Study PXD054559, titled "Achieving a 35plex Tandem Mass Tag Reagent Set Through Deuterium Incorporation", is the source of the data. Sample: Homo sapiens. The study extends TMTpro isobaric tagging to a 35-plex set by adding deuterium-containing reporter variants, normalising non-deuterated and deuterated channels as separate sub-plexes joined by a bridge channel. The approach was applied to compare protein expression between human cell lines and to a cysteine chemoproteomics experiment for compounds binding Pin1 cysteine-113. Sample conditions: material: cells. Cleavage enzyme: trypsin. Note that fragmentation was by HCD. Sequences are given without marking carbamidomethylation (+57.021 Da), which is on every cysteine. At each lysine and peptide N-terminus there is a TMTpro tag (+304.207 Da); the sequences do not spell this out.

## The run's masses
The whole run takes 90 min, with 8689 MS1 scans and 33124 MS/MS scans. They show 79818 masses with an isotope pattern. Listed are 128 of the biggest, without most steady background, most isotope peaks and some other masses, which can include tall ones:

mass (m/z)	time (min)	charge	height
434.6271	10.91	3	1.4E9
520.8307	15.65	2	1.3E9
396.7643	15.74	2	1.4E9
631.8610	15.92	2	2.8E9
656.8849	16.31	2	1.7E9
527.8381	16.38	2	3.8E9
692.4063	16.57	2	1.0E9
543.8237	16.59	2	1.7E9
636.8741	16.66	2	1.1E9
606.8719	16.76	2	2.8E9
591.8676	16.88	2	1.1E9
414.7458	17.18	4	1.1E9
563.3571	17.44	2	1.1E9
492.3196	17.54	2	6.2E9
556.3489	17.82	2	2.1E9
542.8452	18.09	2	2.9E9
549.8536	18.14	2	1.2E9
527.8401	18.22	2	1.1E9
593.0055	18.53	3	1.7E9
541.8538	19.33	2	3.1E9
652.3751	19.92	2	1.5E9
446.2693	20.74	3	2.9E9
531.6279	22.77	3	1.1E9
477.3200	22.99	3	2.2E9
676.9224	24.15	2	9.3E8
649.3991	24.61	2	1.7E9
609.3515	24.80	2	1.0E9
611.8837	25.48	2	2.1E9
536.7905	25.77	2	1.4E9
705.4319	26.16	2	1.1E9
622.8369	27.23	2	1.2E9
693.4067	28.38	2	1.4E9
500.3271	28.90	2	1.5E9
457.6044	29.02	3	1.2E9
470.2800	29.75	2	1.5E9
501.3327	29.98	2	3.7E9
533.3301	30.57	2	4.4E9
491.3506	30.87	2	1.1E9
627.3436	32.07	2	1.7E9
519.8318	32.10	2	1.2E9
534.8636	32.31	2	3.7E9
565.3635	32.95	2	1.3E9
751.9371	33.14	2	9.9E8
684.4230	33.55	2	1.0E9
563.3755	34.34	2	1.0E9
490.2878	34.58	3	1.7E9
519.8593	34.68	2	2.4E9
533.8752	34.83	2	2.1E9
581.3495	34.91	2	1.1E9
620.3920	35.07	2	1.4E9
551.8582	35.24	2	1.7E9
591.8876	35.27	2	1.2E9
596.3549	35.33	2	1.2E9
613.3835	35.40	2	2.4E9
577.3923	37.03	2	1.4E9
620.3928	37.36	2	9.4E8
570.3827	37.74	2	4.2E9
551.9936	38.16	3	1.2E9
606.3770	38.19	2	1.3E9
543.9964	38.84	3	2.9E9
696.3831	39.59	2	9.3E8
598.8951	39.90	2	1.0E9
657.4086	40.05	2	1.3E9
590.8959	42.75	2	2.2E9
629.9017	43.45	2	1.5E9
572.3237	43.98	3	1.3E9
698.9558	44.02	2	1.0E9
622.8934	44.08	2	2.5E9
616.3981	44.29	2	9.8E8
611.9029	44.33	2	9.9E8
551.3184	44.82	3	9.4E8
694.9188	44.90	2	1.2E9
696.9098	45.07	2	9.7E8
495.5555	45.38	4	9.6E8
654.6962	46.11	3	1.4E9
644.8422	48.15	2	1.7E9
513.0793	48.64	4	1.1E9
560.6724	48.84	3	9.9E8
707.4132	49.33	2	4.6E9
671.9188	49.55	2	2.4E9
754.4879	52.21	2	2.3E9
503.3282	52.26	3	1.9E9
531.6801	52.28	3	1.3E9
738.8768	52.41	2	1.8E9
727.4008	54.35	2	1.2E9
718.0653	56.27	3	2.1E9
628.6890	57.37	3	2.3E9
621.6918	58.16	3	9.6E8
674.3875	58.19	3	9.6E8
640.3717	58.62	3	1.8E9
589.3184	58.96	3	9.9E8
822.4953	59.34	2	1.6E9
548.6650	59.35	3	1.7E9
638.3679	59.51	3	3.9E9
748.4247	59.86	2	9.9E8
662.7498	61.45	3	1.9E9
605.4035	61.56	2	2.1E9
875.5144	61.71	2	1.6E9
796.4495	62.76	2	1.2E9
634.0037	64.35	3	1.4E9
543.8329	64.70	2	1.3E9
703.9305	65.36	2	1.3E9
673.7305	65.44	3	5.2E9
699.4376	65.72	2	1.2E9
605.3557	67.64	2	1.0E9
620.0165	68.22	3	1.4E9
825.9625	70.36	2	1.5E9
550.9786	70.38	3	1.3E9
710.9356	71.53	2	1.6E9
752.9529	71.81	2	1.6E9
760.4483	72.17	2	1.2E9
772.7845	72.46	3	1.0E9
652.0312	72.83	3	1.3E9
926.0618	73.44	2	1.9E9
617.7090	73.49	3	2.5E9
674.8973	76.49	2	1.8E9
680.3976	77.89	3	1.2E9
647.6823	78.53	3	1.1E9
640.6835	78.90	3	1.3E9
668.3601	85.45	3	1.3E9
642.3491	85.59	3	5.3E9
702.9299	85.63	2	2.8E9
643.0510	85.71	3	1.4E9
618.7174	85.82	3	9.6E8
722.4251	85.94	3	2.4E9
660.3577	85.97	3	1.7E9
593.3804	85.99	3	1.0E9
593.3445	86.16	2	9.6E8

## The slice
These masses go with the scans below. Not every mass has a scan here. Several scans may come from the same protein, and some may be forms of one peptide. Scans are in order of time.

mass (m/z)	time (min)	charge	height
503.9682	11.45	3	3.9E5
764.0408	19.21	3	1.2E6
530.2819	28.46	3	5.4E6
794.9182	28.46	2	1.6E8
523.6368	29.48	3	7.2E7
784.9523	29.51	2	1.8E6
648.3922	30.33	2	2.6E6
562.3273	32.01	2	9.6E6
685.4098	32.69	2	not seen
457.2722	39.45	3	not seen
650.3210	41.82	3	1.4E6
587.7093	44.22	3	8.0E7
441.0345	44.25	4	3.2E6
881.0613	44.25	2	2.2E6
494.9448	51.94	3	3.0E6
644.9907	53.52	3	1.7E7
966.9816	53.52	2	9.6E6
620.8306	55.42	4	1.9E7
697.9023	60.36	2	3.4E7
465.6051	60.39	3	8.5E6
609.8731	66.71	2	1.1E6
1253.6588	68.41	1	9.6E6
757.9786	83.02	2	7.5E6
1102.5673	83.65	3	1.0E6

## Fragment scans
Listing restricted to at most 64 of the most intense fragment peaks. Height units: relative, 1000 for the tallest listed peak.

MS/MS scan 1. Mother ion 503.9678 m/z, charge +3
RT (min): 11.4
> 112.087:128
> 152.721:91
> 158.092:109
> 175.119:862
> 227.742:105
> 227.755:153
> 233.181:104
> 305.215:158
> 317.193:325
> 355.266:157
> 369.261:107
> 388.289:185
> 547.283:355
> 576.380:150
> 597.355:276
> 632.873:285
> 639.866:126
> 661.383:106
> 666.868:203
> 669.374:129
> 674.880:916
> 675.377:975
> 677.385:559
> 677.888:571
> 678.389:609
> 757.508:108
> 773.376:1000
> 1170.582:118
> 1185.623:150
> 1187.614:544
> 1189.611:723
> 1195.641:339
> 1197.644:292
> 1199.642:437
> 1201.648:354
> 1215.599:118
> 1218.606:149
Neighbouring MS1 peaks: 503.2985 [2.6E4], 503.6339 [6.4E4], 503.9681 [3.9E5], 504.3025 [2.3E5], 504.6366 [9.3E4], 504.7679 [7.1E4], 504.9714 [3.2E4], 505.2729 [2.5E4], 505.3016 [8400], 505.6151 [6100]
Ranked matches: {"KPETEAAR": "80%"}
Source protein: WD repeat-containing protein 5 (WDR5, P61964), if the peptide is right
Fragment ions: Imm-R-NH3 = 112.087 | y1-NH3+ = 158.092 | y1+ = 175.119 | tag ion = 305.215 | y3+ = 317.193 | b1++ = 369.261 | y5+ = 547.283 | b5++ = 597.355 | b6++ = 632.873 | y7+ = 773.376

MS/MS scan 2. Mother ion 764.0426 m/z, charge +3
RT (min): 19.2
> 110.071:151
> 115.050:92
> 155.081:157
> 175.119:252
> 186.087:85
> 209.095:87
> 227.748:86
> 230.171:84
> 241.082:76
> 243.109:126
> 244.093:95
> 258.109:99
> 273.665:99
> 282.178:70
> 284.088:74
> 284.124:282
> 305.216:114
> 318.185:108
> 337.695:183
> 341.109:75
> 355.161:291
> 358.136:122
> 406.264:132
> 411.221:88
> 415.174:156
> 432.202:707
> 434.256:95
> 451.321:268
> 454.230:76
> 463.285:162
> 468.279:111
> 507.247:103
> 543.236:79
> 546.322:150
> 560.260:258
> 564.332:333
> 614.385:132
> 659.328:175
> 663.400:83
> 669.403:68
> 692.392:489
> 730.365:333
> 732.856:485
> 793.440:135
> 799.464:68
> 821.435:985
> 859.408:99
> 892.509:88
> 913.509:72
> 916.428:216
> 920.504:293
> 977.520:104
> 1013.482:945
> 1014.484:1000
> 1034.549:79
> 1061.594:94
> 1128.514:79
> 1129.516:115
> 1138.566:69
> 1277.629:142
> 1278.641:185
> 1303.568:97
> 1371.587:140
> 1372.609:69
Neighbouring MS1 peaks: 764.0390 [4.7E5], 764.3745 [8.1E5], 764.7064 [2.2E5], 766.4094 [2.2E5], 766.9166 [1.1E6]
Ranked matches: {"TGTQEVGGQDPGEAVQPCR": "99%"}
Source protein: Opioid growth factor receptor (OGFR, Q9NZT2)
Fragment ions: internal-GG = 115.050 | internal-PG = 155.081 | y1+ = 175.119 | internal-GQ = 186.087 | internal-GGQ = 243.109 | internal-QD = 244.093 | internal-QE = 258.109 | internal-PGE = 284.124 | tag ion = 305.216 | internal-PGEA = 355.161 | internal-GGQD = 358.136 | b1+ = 406.264 | y3-NH3+ = 415.174 | y3+ = 432.202 | internal-PGEAV = 454.230 | b2+ = 463.285 | y9++ = 507.247 | y4-NH3+ = 543.236 | b3-H2O+ = 546.322 | y4+ = 560.260 | b3+ = 564.332 | y5+ = 659.328 | b4+ = 692.392 | y6+ = 730.365 | a5+ = 793.440 | b5+ = 821.435 | y7+ = 859.408 | a6+ = 892.509 | y8+ = 916.428 | b6+ = 920.504 | b7+ = 977.520 | y9+ = 1013.482 | y9+ isotope = 1014.484 | b8+ = 1034.549 | y10+ = 1128.514 | b10+ = 1277.629 | b10+ isotope = 1278.641

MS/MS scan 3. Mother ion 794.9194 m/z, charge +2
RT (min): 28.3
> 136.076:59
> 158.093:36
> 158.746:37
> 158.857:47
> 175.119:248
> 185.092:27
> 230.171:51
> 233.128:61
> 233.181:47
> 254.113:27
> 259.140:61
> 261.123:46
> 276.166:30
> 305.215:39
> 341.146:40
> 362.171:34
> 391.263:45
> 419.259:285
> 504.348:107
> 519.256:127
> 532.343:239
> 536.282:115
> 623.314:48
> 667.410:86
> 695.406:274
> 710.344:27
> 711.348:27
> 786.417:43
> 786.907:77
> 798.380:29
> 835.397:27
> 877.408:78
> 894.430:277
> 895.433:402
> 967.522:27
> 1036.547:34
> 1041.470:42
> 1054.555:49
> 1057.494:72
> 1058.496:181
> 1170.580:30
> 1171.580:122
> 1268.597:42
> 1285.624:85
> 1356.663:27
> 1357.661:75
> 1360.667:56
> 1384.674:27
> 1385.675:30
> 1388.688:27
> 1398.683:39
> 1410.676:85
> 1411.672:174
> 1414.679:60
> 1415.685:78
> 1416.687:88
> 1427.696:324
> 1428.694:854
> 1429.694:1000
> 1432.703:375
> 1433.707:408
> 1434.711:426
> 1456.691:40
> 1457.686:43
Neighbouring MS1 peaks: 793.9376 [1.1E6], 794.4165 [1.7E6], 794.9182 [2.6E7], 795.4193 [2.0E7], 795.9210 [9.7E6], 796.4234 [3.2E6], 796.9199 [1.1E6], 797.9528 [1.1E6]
Ranked matches: {"NLYPSSSPYTR": "99%"}
Source protein: Protein SGT1 homolog (SUGT1, Q9Y2Z0)
Fragment ions: Imm-Y = 136.076 | y1-NH3+ = 158.093 | y1+ = 175.119 | y2-NH3+ = 259.140 | y2+ = 276.166 | tag ion = 305.215 | internal-PYT = 362.171 | a1+ = 391.263 | b1+ = 419.259 | a2+ = 504.348 | y4-NH3+ = 519.256 | b2+ = 532.343 | y4+ = 536.282 | y5+ = 623.314 | a3+ = 667.410 | b3+ = 695.406 | y6+ = 710.344 | y8-NH3+ = 877.408 | y8+ = 894.430 | y9+ = 1057.494 | y10+ = 1170.580

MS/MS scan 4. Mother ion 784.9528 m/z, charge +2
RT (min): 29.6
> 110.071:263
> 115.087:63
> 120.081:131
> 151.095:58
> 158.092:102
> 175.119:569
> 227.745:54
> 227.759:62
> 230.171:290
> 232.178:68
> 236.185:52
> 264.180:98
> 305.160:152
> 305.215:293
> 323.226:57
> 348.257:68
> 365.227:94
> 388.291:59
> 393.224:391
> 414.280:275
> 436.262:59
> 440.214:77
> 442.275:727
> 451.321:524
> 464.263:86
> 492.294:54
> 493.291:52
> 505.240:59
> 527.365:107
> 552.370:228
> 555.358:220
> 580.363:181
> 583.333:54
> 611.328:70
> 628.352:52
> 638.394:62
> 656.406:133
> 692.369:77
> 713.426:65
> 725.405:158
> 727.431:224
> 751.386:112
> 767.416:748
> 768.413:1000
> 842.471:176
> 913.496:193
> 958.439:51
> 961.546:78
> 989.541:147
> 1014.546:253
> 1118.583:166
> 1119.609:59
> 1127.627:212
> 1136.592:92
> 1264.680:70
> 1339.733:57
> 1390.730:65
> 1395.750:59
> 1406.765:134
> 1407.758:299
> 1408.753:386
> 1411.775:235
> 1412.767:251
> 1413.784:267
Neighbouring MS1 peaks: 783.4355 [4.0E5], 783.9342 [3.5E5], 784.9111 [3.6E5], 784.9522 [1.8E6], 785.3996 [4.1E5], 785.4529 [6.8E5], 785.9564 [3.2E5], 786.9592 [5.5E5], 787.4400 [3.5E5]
Ranked matches: {"HLTGEFEK": "99%"}
Source protein: GTP-binding nuclear protein Ran (RAN, P62826)
Fragment ions: Imm-H = 110.071 | Imm-F = 120.081 | tag ion = 305.215 | a1+ = 414.280 | b1+ = 442.275 | y1+ = 451.321 | a2+ = 527.365 | b2+ = 555.358 | y2+ = 580.363 | b3-H2O+ = 638.394 | b3+ = 656.406 | b4+ = 713.426 | y3+ = 727.431 | b5+ = 842.471 | y5+ = 913.496 | a6+ = 961.546 | b6+ = 989.541 | y6+ = 1014.546 | b7+ = 1118.583 | y7+ = 1127.627

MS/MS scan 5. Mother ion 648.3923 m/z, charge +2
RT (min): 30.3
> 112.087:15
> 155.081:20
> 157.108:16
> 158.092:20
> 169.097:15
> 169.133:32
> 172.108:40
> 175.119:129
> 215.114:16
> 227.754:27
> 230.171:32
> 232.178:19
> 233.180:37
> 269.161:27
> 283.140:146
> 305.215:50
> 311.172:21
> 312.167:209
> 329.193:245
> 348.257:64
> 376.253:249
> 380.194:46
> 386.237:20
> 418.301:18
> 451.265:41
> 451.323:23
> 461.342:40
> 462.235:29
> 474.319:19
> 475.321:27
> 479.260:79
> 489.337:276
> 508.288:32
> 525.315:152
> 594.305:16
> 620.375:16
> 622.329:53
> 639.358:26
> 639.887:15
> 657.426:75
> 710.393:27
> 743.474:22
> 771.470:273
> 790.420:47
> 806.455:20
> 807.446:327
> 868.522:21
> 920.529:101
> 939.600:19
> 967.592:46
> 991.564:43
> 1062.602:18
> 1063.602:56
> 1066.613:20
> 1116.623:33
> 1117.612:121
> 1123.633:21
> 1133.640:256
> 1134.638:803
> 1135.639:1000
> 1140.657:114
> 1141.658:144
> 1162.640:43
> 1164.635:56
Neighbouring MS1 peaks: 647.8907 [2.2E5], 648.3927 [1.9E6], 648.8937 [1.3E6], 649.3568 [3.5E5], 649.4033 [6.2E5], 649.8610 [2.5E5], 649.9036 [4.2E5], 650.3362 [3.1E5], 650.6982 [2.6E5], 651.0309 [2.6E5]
Ranked matches: {"ALPANPVPGR": "99%"}
Source protein: Disintegrin and metalloproteinase domain-containing protein 19 (ADAM19, Q9H013)
Fragment ions: Imm-R-NH3 = 112.087 | internal-PG = 155.081 | y1-H2O+ = 157.108 | y1-NH3+ = 158.092 | internal-PA = 169.097 | y1+ = 175.119 | y2-NH3+ = 215.114 | internal-PAN = 283.140 | tag ion = 305.215 | internal-NPV = 311.172 | y3-NH3+ = 312.167 | y3+ = 329.193 | a1+ = 348.257 | b1+ = 376.253 | internal-PANP = 380.194 | a2+ = 461.342 | internal-PANPV = 479.260 | b2+ = 489.337 | y5-NH3+ = 508.288 | y5+ = 525.315 | y6-NH3+ = 622.329 | y6+ = 639.358 | b4+ = 657.426 | y7+ = 710.393 | a5+ = 743.474 | b5+ = 771.470 | y8-NH3+ = 790.420 | y8+ = 807.446 | b6+ = 868.522 | y9+ = 920.529 | a7+ = 939.600 | b7+ = 967.592

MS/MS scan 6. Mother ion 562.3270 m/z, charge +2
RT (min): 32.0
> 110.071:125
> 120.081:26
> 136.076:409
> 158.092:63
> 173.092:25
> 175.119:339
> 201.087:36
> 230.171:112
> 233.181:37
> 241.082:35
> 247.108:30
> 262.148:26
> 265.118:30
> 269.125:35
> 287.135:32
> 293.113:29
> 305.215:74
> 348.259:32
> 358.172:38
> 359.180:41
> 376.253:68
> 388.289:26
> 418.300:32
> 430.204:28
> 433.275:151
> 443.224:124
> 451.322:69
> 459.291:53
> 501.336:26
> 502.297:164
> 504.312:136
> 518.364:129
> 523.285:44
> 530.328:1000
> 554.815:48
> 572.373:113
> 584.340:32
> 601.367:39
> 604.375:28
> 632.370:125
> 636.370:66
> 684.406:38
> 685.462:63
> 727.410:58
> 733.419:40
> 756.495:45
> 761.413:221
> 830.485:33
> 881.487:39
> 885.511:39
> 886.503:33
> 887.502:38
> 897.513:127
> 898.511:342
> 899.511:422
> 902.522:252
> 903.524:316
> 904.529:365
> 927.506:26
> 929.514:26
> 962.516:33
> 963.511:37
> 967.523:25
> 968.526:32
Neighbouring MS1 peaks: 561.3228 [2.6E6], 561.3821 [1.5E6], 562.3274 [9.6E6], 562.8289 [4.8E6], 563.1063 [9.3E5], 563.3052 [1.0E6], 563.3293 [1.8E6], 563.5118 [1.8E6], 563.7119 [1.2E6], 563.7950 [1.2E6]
Ranked matches: {"AM(ox)IIAER": "90%"}
Source protein: Small ribosomal subunit protein mS34 (MRPS34, P82930)
Fragment ions: y1-NH3+ = 158.092 | y1+ = 175.119 | y2-NH3+ = 287.135 | tag ion = 305.215 | a1+ = 348.259 | y3-NH3+ = 358.172 | b1+ = 376.253 | b2-CH4SO+ = 459.291 | b2+ = 523.285 | prec-CH4SO++ = 530.328 | b3-CH4SO+ = 572.373 | y5-NH3+ = 584.340 | y5+ = 601.367 | b3+ = 636.370 | y6-CH4SO+ = 684.406 | b5-CH4SO+ = 756.495

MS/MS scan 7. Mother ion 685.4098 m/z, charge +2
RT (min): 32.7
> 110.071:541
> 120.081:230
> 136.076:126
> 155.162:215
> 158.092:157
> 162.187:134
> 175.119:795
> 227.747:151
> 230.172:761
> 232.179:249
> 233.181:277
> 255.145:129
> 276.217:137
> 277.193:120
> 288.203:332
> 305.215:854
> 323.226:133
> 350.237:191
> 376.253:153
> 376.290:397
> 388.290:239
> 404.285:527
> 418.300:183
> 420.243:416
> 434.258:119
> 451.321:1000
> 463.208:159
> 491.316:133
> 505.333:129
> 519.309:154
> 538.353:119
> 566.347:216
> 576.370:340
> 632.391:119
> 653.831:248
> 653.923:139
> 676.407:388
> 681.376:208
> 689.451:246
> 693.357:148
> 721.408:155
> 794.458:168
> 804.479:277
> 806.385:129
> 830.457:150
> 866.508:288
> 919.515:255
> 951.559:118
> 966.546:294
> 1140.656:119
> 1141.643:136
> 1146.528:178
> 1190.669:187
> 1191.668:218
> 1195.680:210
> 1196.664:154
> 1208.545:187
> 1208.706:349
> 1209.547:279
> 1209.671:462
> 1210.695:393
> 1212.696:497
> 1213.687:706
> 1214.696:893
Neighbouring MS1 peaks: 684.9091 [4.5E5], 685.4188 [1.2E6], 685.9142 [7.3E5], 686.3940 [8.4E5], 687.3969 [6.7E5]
Ranked matches: {"VTAIDDK": "90%"}
Source protein: Protocadherin Fat 4 (FAT4, Q6V0I7)
Fragment ions: tag ion = 305.215 | a1+ = 376.290 | b1+ = 404.285 | y1+ = 451.321 | b2+ = 505.333 | y2+ = 566.347 | b3+ = 576.370 | prec-H2O++ = 676.407 | y3+ = 681.376 | b4+ = 689.451 | y4+ = 794.458 | b5+ = 804.479 | b6+ = 919.515 | y6+ = 966.546

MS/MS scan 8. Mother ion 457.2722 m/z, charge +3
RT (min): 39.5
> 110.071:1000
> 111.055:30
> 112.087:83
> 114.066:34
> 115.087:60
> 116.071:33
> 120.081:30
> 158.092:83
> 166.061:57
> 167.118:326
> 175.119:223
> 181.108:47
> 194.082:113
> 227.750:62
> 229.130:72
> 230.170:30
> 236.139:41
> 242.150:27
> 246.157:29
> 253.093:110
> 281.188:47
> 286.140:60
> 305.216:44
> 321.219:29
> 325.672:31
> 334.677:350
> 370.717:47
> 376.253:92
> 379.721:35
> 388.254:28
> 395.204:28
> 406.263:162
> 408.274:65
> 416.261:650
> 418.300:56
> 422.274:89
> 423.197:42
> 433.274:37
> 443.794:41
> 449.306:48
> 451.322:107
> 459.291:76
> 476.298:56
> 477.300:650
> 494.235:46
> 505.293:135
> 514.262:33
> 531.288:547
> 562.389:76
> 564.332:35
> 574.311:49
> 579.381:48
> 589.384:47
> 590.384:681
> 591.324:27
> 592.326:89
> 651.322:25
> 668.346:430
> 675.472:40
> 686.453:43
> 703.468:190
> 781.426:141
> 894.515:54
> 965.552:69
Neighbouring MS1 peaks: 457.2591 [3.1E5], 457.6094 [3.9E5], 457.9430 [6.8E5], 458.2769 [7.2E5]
Ranked matches: unknown

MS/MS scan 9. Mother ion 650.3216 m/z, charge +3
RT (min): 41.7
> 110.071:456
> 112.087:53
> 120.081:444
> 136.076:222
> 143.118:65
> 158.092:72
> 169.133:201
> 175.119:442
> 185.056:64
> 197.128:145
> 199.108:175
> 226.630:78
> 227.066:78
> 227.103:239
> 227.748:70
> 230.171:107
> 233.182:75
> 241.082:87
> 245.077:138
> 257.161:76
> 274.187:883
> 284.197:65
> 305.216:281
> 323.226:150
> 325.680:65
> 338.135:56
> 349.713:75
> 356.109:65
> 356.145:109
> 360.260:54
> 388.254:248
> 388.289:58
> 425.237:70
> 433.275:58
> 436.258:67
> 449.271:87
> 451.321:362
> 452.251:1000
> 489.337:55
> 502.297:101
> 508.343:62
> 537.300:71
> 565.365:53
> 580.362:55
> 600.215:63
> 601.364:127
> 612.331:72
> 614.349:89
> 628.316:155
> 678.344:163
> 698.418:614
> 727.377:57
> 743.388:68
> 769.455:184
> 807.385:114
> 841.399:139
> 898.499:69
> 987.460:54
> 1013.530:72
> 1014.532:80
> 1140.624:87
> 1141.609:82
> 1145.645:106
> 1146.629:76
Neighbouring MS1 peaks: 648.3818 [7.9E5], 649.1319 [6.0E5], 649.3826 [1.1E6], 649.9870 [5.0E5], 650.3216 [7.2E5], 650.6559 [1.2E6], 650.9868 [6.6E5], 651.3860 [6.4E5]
Ranked matches: {"M(ox)PEEEDEAPVLDVR": "99%"}
Source protein: REST corepressor 1 (RCOR1, Q9UKL0)
Fragment ions: Imm-R-NH3 = 112.087 | y1-NH3+ = 158.092 | internal-PV-CO = 169.133 | y1+ = 175.119 | internal-PV = 197.128 | internal-PE-CO = 199.108 | internal-ED-H2O = 227.066 | internal-PE = 227.103 | internal-ED = 245.077 | y2-NH3+ = 257.161 | y2+ = 274.187 | tag ion = 305.216 | internal-PEE-H2O = 338.135 | y6++ = 349.713 | internal-PEE = 356.145 | internal-PVLD = 425.237 | b1+ = 452.251 | y4+ = 502.297 | internal-PEEED = 600.215 | y5+ = 601.364 | b3-CH4SO+ = 614.349 | b3+ = 678.344 | y6+ = 698.418 | b4-CH4SO+ = 743.388 | y7+ = 769.455 | b4+ = 807.385 | y8+ = 898.499 | b6-CH4SO+ = 987.460 | y9+ = 1013.530 | y9+ isotope = 1014.532

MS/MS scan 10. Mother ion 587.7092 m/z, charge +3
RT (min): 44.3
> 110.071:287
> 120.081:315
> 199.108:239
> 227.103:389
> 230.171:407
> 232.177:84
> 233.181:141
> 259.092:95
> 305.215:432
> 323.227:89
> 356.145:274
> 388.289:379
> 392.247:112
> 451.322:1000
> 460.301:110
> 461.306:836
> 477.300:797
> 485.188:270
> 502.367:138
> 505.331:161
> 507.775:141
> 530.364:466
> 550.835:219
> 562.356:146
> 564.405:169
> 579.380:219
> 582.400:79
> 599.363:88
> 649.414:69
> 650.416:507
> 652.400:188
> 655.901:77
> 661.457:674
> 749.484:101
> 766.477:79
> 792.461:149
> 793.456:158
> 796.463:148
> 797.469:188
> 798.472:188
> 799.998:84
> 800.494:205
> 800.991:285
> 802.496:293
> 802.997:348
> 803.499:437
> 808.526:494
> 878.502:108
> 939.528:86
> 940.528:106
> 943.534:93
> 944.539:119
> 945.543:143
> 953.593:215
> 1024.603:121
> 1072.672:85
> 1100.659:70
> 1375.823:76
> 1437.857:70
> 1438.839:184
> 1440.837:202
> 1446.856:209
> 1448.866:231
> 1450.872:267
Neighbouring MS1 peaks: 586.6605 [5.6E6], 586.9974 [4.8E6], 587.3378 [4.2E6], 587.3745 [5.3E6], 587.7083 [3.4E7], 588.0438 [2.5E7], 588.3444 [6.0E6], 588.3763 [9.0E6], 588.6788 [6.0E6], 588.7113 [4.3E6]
Ranked matches: {"KTDFPIK": "99%"}
Source protein: Protein numb homolog (NUMB, P49757)
Fragment ions: Imm-F = 120.081 | tag ion = 305.215 | y1+ = 451.322 | b3++ = 477.300 | b4++ = 550.835 | y2+ = 564.405 | b5++ = 599.363 | b6++ = 655.901 | y3+ = 661.457 | y4+ = 808.526 | b3+ = 953.593 | y6+ = 1024.603 | a4+ = 1072.672 | b4+ = 1100.659

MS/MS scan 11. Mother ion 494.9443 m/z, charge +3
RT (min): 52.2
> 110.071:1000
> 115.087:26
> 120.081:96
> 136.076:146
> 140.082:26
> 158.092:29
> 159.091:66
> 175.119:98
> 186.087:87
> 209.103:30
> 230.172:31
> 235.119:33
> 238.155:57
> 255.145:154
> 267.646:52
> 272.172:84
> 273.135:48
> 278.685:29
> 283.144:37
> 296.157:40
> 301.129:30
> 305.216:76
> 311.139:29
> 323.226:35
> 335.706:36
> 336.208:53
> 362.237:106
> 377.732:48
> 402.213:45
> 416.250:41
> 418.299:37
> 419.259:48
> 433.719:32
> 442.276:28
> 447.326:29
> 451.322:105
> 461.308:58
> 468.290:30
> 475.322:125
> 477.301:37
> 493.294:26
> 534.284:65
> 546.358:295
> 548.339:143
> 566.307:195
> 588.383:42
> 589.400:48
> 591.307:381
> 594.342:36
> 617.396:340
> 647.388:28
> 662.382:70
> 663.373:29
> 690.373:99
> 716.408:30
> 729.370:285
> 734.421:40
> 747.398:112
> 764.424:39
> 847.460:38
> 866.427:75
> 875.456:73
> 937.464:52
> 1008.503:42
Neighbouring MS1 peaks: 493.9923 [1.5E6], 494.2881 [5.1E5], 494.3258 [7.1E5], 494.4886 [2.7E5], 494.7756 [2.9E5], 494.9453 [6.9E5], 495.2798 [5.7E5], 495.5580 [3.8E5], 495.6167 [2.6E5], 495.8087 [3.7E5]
Ranked matches: {"GLAAHYFFPR": "99%"}
Source protein: AP-3 complex subunit beta-1 (AP3B1, O00203)
Fragment ions: Imm-H = 110.071 | Imm-F = 120.081 | Imm-Y = 136.076 | y1-NH3+ = 158.092 | y1+ = 175.119 | internal-AH = 209.103 | y2-NH3+ = 255.145 | y2+ = 272.172 | internal-HY-CO = 273.135 | internal-YF-CO = 283.144 | internal-HY = 301.129 | tag ion = 305.216 | internal-YF = 311.139 | b1+ = 362.237 | b5++ = 377.732 | y3-NH3+ = 402.213 | y6++ = 433.719 | a2+ = 447.326 | b2+ = 475.322 | b3+ = 546.358 | y4+ = 566.307 | a4+ = 589.400 | b4+ = 617.396 | y5+ = 729.370 | y6+ = 866.427 | y7+ = 937.464 | y8+ = 1008.503

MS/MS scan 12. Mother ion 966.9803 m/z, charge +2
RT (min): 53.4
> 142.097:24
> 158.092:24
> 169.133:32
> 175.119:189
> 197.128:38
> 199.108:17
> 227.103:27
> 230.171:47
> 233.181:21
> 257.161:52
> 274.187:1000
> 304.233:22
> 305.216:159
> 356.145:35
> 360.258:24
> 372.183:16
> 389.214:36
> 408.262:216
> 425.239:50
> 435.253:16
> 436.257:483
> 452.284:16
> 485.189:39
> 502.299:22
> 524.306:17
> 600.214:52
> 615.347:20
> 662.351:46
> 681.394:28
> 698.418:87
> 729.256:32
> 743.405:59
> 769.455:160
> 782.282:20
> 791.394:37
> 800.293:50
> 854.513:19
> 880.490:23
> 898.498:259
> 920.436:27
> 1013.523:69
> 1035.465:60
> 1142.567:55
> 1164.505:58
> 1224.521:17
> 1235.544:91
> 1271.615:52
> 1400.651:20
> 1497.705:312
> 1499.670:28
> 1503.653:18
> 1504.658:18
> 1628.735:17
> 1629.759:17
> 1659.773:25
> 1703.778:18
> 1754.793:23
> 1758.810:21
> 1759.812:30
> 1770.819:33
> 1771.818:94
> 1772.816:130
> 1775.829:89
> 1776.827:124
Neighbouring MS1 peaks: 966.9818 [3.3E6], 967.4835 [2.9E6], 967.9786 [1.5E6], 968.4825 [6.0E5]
Relative to scan 9, the neutral mass is about 16.00 Da lighter. The peaks in common include that scan's y1+, y2+, y4+, y6+, y7+, y8+ and y9+. Moved by the same mass: that scan's b1+ to 436.257, b3+ to 662.351, b4+ to 791.394.
Ranked matches: {"MPEEEDEAPVLDVR": "99%"}
Source protein: REST corepressor 1 (RCOR1, Q9UKL0)
Fragment ions: y1-NH3+ = 158.092 | internal-PV-CO = 169.133 | y1+ = 175.119 | internal-PV = 197.128 | internal-PE-CO = 199.108 | internal-PE = 227.103 | y2-NH3+ = 257.161 | y2+ = 274.187 | tag ion = 305.216 | internal-PEE = 356.145 | y3-NH3+ = 372.183 | y3+ = 389.214 | a1+ = 408.262 | internal-PVLD = 425.239 | b1+ = 436.257 | internal-PEEE = 485.189 | y4+ = 502.299 | internal-PVLDV = 524.306 | internal-PEEED = 600.214 | b3+ = 662.351 | y6-NH3+ = 681.394 | y6+ = 698.418 | internal-PEEEDE = 729.256 | y7+ = 769.455 | b4+ = 791.394 | y8-H2O+ = 880.490 | y8+ = 898.498 | b5+ = 920.436 | y9+ = 1013.523 | b6+ = 1035.465 | y10+ = 1142.567 | b7+ = 1164.505 | b8+ = 1235.544 | y11+ = 1271.615 | y12+ = 1400.651 | y13+ = 1497.705 | b12+ = 1659.773

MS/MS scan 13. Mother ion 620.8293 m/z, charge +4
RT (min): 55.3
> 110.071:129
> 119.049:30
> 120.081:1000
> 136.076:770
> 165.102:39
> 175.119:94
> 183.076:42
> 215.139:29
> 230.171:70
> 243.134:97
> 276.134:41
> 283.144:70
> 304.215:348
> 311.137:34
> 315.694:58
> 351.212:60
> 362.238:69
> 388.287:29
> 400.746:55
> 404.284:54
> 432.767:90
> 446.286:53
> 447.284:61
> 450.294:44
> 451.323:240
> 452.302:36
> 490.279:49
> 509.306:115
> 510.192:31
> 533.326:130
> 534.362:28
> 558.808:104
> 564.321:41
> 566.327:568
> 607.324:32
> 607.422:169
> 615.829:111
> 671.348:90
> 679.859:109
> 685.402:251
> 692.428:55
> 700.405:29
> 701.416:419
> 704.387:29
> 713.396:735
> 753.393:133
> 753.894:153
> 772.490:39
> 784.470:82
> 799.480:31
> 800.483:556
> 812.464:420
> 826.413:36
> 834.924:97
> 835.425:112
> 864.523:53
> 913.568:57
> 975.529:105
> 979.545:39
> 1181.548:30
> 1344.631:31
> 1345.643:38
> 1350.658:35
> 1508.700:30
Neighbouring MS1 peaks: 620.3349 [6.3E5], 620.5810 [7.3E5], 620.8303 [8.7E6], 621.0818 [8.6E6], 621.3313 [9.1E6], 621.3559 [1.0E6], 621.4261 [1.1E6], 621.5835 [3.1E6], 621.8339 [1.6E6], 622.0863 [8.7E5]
Ranked matches: none found

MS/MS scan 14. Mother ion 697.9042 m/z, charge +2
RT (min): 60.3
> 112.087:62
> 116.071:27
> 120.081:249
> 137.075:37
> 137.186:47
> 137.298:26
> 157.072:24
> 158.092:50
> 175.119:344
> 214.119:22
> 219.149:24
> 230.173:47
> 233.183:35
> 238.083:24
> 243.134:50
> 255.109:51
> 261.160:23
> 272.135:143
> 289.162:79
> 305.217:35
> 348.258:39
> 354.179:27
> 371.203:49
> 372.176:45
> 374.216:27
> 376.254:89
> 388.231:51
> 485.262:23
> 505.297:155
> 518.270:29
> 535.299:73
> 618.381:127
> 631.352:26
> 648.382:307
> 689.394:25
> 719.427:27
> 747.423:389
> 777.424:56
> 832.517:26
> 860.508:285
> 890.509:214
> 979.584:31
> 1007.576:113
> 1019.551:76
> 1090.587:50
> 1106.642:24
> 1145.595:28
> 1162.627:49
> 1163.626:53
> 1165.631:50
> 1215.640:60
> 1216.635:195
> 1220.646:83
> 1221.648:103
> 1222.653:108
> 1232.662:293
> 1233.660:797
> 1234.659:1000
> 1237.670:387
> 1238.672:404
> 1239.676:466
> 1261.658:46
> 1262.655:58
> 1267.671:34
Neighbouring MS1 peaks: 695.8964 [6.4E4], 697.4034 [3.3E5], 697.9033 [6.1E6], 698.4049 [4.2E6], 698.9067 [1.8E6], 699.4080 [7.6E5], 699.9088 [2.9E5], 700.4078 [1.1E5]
Ranked matches: {"AEIELFVNR": "99%"}
Source protein: Transmembrane 9 superfamily member 2 (TM9SF2, Q99805)
Fragment ions: Imm-R-NH3 = 112.087 | Imm-F = 120.081 | y1-NH3+ = 158.092 | y1+ = 175.119 | y2-NH3+ = 272.135 | y2+ = 289.162 | tag ion = 305.217 | a1+ = 348.258 | y3-NH3+ = 371.203 | internal-EIE = 372.176 | b1+ = 376.254 | y3+ = 388.231 | internal-EIEL = 485.262 | b2+ = 505.297 | y4-NH3+ = 518.270 | y4+ = 535.299 | b3+ = 618.381 | y5-NH3+ = 631.352 | y5+ = 648.382 | prec-NH3++ = 689.394 | a4+ = 719.427 | b4+ = 747.423 | y6+ = 777.424 | b5+ = 860.508 | y7+ = 890.509 | a6+ = 979.584 | b6+ = 1007.576 | y8+ = 1019.551 | b7+ = 1106.642

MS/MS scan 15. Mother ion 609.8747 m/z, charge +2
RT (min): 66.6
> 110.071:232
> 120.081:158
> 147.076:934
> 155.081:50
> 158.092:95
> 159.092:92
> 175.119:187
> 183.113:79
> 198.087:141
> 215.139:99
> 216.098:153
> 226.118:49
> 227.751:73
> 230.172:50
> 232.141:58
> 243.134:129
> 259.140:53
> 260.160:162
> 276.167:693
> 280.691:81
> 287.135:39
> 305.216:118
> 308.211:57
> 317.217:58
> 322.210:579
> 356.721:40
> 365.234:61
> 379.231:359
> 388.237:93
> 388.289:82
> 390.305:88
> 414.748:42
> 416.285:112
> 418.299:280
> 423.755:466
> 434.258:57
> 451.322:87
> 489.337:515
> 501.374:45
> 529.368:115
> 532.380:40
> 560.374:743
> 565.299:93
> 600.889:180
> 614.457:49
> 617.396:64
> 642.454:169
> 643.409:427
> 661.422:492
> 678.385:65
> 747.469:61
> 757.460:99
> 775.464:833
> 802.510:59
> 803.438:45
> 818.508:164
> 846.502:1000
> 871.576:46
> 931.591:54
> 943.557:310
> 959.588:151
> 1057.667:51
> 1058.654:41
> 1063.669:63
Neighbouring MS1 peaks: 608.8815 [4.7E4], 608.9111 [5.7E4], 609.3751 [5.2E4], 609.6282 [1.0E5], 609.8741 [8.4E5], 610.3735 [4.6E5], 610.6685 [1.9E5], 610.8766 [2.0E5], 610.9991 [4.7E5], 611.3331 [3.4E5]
Ranked matches: unidentified

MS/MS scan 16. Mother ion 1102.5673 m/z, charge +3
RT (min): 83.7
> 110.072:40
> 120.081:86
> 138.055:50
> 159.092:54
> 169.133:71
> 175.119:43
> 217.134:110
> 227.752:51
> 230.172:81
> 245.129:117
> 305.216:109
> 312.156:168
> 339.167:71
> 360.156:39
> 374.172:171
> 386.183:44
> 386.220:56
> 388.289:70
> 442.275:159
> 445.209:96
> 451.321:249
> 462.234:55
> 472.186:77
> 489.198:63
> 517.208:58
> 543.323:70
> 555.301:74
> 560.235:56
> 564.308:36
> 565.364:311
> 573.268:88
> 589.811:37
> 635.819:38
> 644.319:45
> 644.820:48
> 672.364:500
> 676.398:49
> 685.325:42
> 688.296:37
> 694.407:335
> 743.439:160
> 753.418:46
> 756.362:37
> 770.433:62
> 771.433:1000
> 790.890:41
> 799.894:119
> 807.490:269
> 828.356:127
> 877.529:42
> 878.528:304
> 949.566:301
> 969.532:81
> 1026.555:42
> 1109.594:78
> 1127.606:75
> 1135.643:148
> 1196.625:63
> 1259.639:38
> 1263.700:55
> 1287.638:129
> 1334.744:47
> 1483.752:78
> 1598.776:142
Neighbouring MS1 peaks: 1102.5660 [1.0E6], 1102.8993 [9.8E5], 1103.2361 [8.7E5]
Ranked matches: {"HTEVPTGTCPVDPFEAQWAALENK": "99%"}
Source protein: Protein numb homolog (NUMB, P49757)
Fragment ions: Imm-H = 110.072 | Imm-F = 120.081 | Imm-W = 159.092 | internal-PF-CO = 217.134 | internal-PF = 245.129 | tag ion = 305.216 | internal-PVD = 312.156 | internal-DPF = 360.156 | internal-PFE = 374.172 | internal-AQW = 386.183 | b4++ = 386.220 | b1+ = 442.275 | internal-PFEA = 445.209 | y1+ = 451.321 | internal-CPVD = 472.186 | internal-DPFE = 489.198 | internal-PTGTC = 517.208 | b2+ = 543.323 | b8-H2O++ = 555.301 | b8++ = 564.308 | y2+ = 565.364 | internal-PFEAQ = 573.268 | b9++ = 644.319 | b9++ isotope = 644.820 | b3+ = 672.364 | y3-H2O+ = 676.398 | internal-PVDPFE = 685.325 | y3+ = 694.407 | a4+ = 743.439 | b4-H2O+ = 753.418 | b4+ = 771.433 | b12-H2O++ = 790.890 | b12++ = 799.894 | y4+ = 807.490 | y5+ = 878.528 | y6+ = 949.566 | b6+ = 969.532 | b7+ = 1026.555 | b8-H2O+ = 1109.594 | b8+ = 1127.606 | y7+ = 1135.643 | a9+ = 1259.639 | y8+ = 1263.700 | b9+ = 1287.638 | y9+ = 1334.744 | b11+ = 1483.752 | b12+ = 1598.776

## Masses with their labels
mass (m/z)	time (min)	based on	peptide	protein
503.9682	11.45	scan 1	KPETEAAR (uncertain)	WDR5, if the peptide is right
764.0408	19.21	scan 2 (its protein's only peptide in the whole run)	TGTQEVGGQDPGEAVQPCR	OGFR (rests on one peptide)
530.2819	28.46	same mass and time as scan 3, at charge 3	NLYPSSSPYTR	SUGT1
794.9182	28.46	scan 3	NLYPSSSPYTR	SUGT1
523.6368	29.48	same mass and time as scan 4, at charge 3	HLTGEFEK	RAN
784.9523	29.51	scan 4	HLTGEFEK	RAN
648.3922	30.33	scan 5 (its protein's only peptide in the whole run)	ALPANPVPGR	ADAM19 (rests on one peptide)
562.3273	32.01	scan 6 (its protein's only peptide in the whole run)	AM(ox)IIAER	MRPS34 (rests on one peptide)
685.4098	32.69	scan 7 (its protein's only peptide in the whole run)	VTAIDDK	FAT4 (rests on one peptide)
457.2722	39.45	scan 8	unknown	-
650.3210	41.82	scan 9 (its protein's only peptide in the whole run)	M(ox)PEEEDEAPVLDVR	RCOR1 (rests on one peptide)
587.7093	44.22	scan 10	KTDFPIK	NUMB
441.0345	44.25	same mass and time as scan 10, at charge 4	KTDFPIK	NUMB
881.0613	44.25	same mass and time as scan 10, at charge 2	KTDFPIK	NUMB
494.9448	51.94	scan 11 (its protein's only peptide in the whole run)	GLAAHYFFPR	AP3B1 (rests on one peptide)
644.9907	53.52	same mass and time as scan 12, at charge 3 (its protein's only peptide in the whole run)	MPEEEDEAPVLDVR	RCOR1 (rests on one peptide)
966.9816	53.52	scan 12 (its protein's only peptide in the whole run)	MPEEEDEAPVLDVR	RCOR1 (rests on one peptide)
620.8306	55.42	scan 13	unknown	-
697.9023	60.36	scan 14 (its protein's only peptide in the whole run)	AEIELFVNR	TM9SF2 (rests on one peptide)
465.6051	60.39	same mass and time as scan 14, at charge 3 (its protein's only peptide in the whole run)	AEIELFVNR	TM9SF2 (rests on one peptide)
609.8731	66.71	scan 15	unknown	-
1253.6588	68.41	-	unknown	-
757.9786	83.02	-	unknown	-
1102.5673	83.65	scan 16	HTEVPTGTCPVDPFEAQWAALENK	NUMB

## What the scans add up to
- Scans 10 and 16: 2 peptides of Protein numb homolog (NUMB, P49757). These scans cover residues 308-314 and 603-626 of its 651 residues.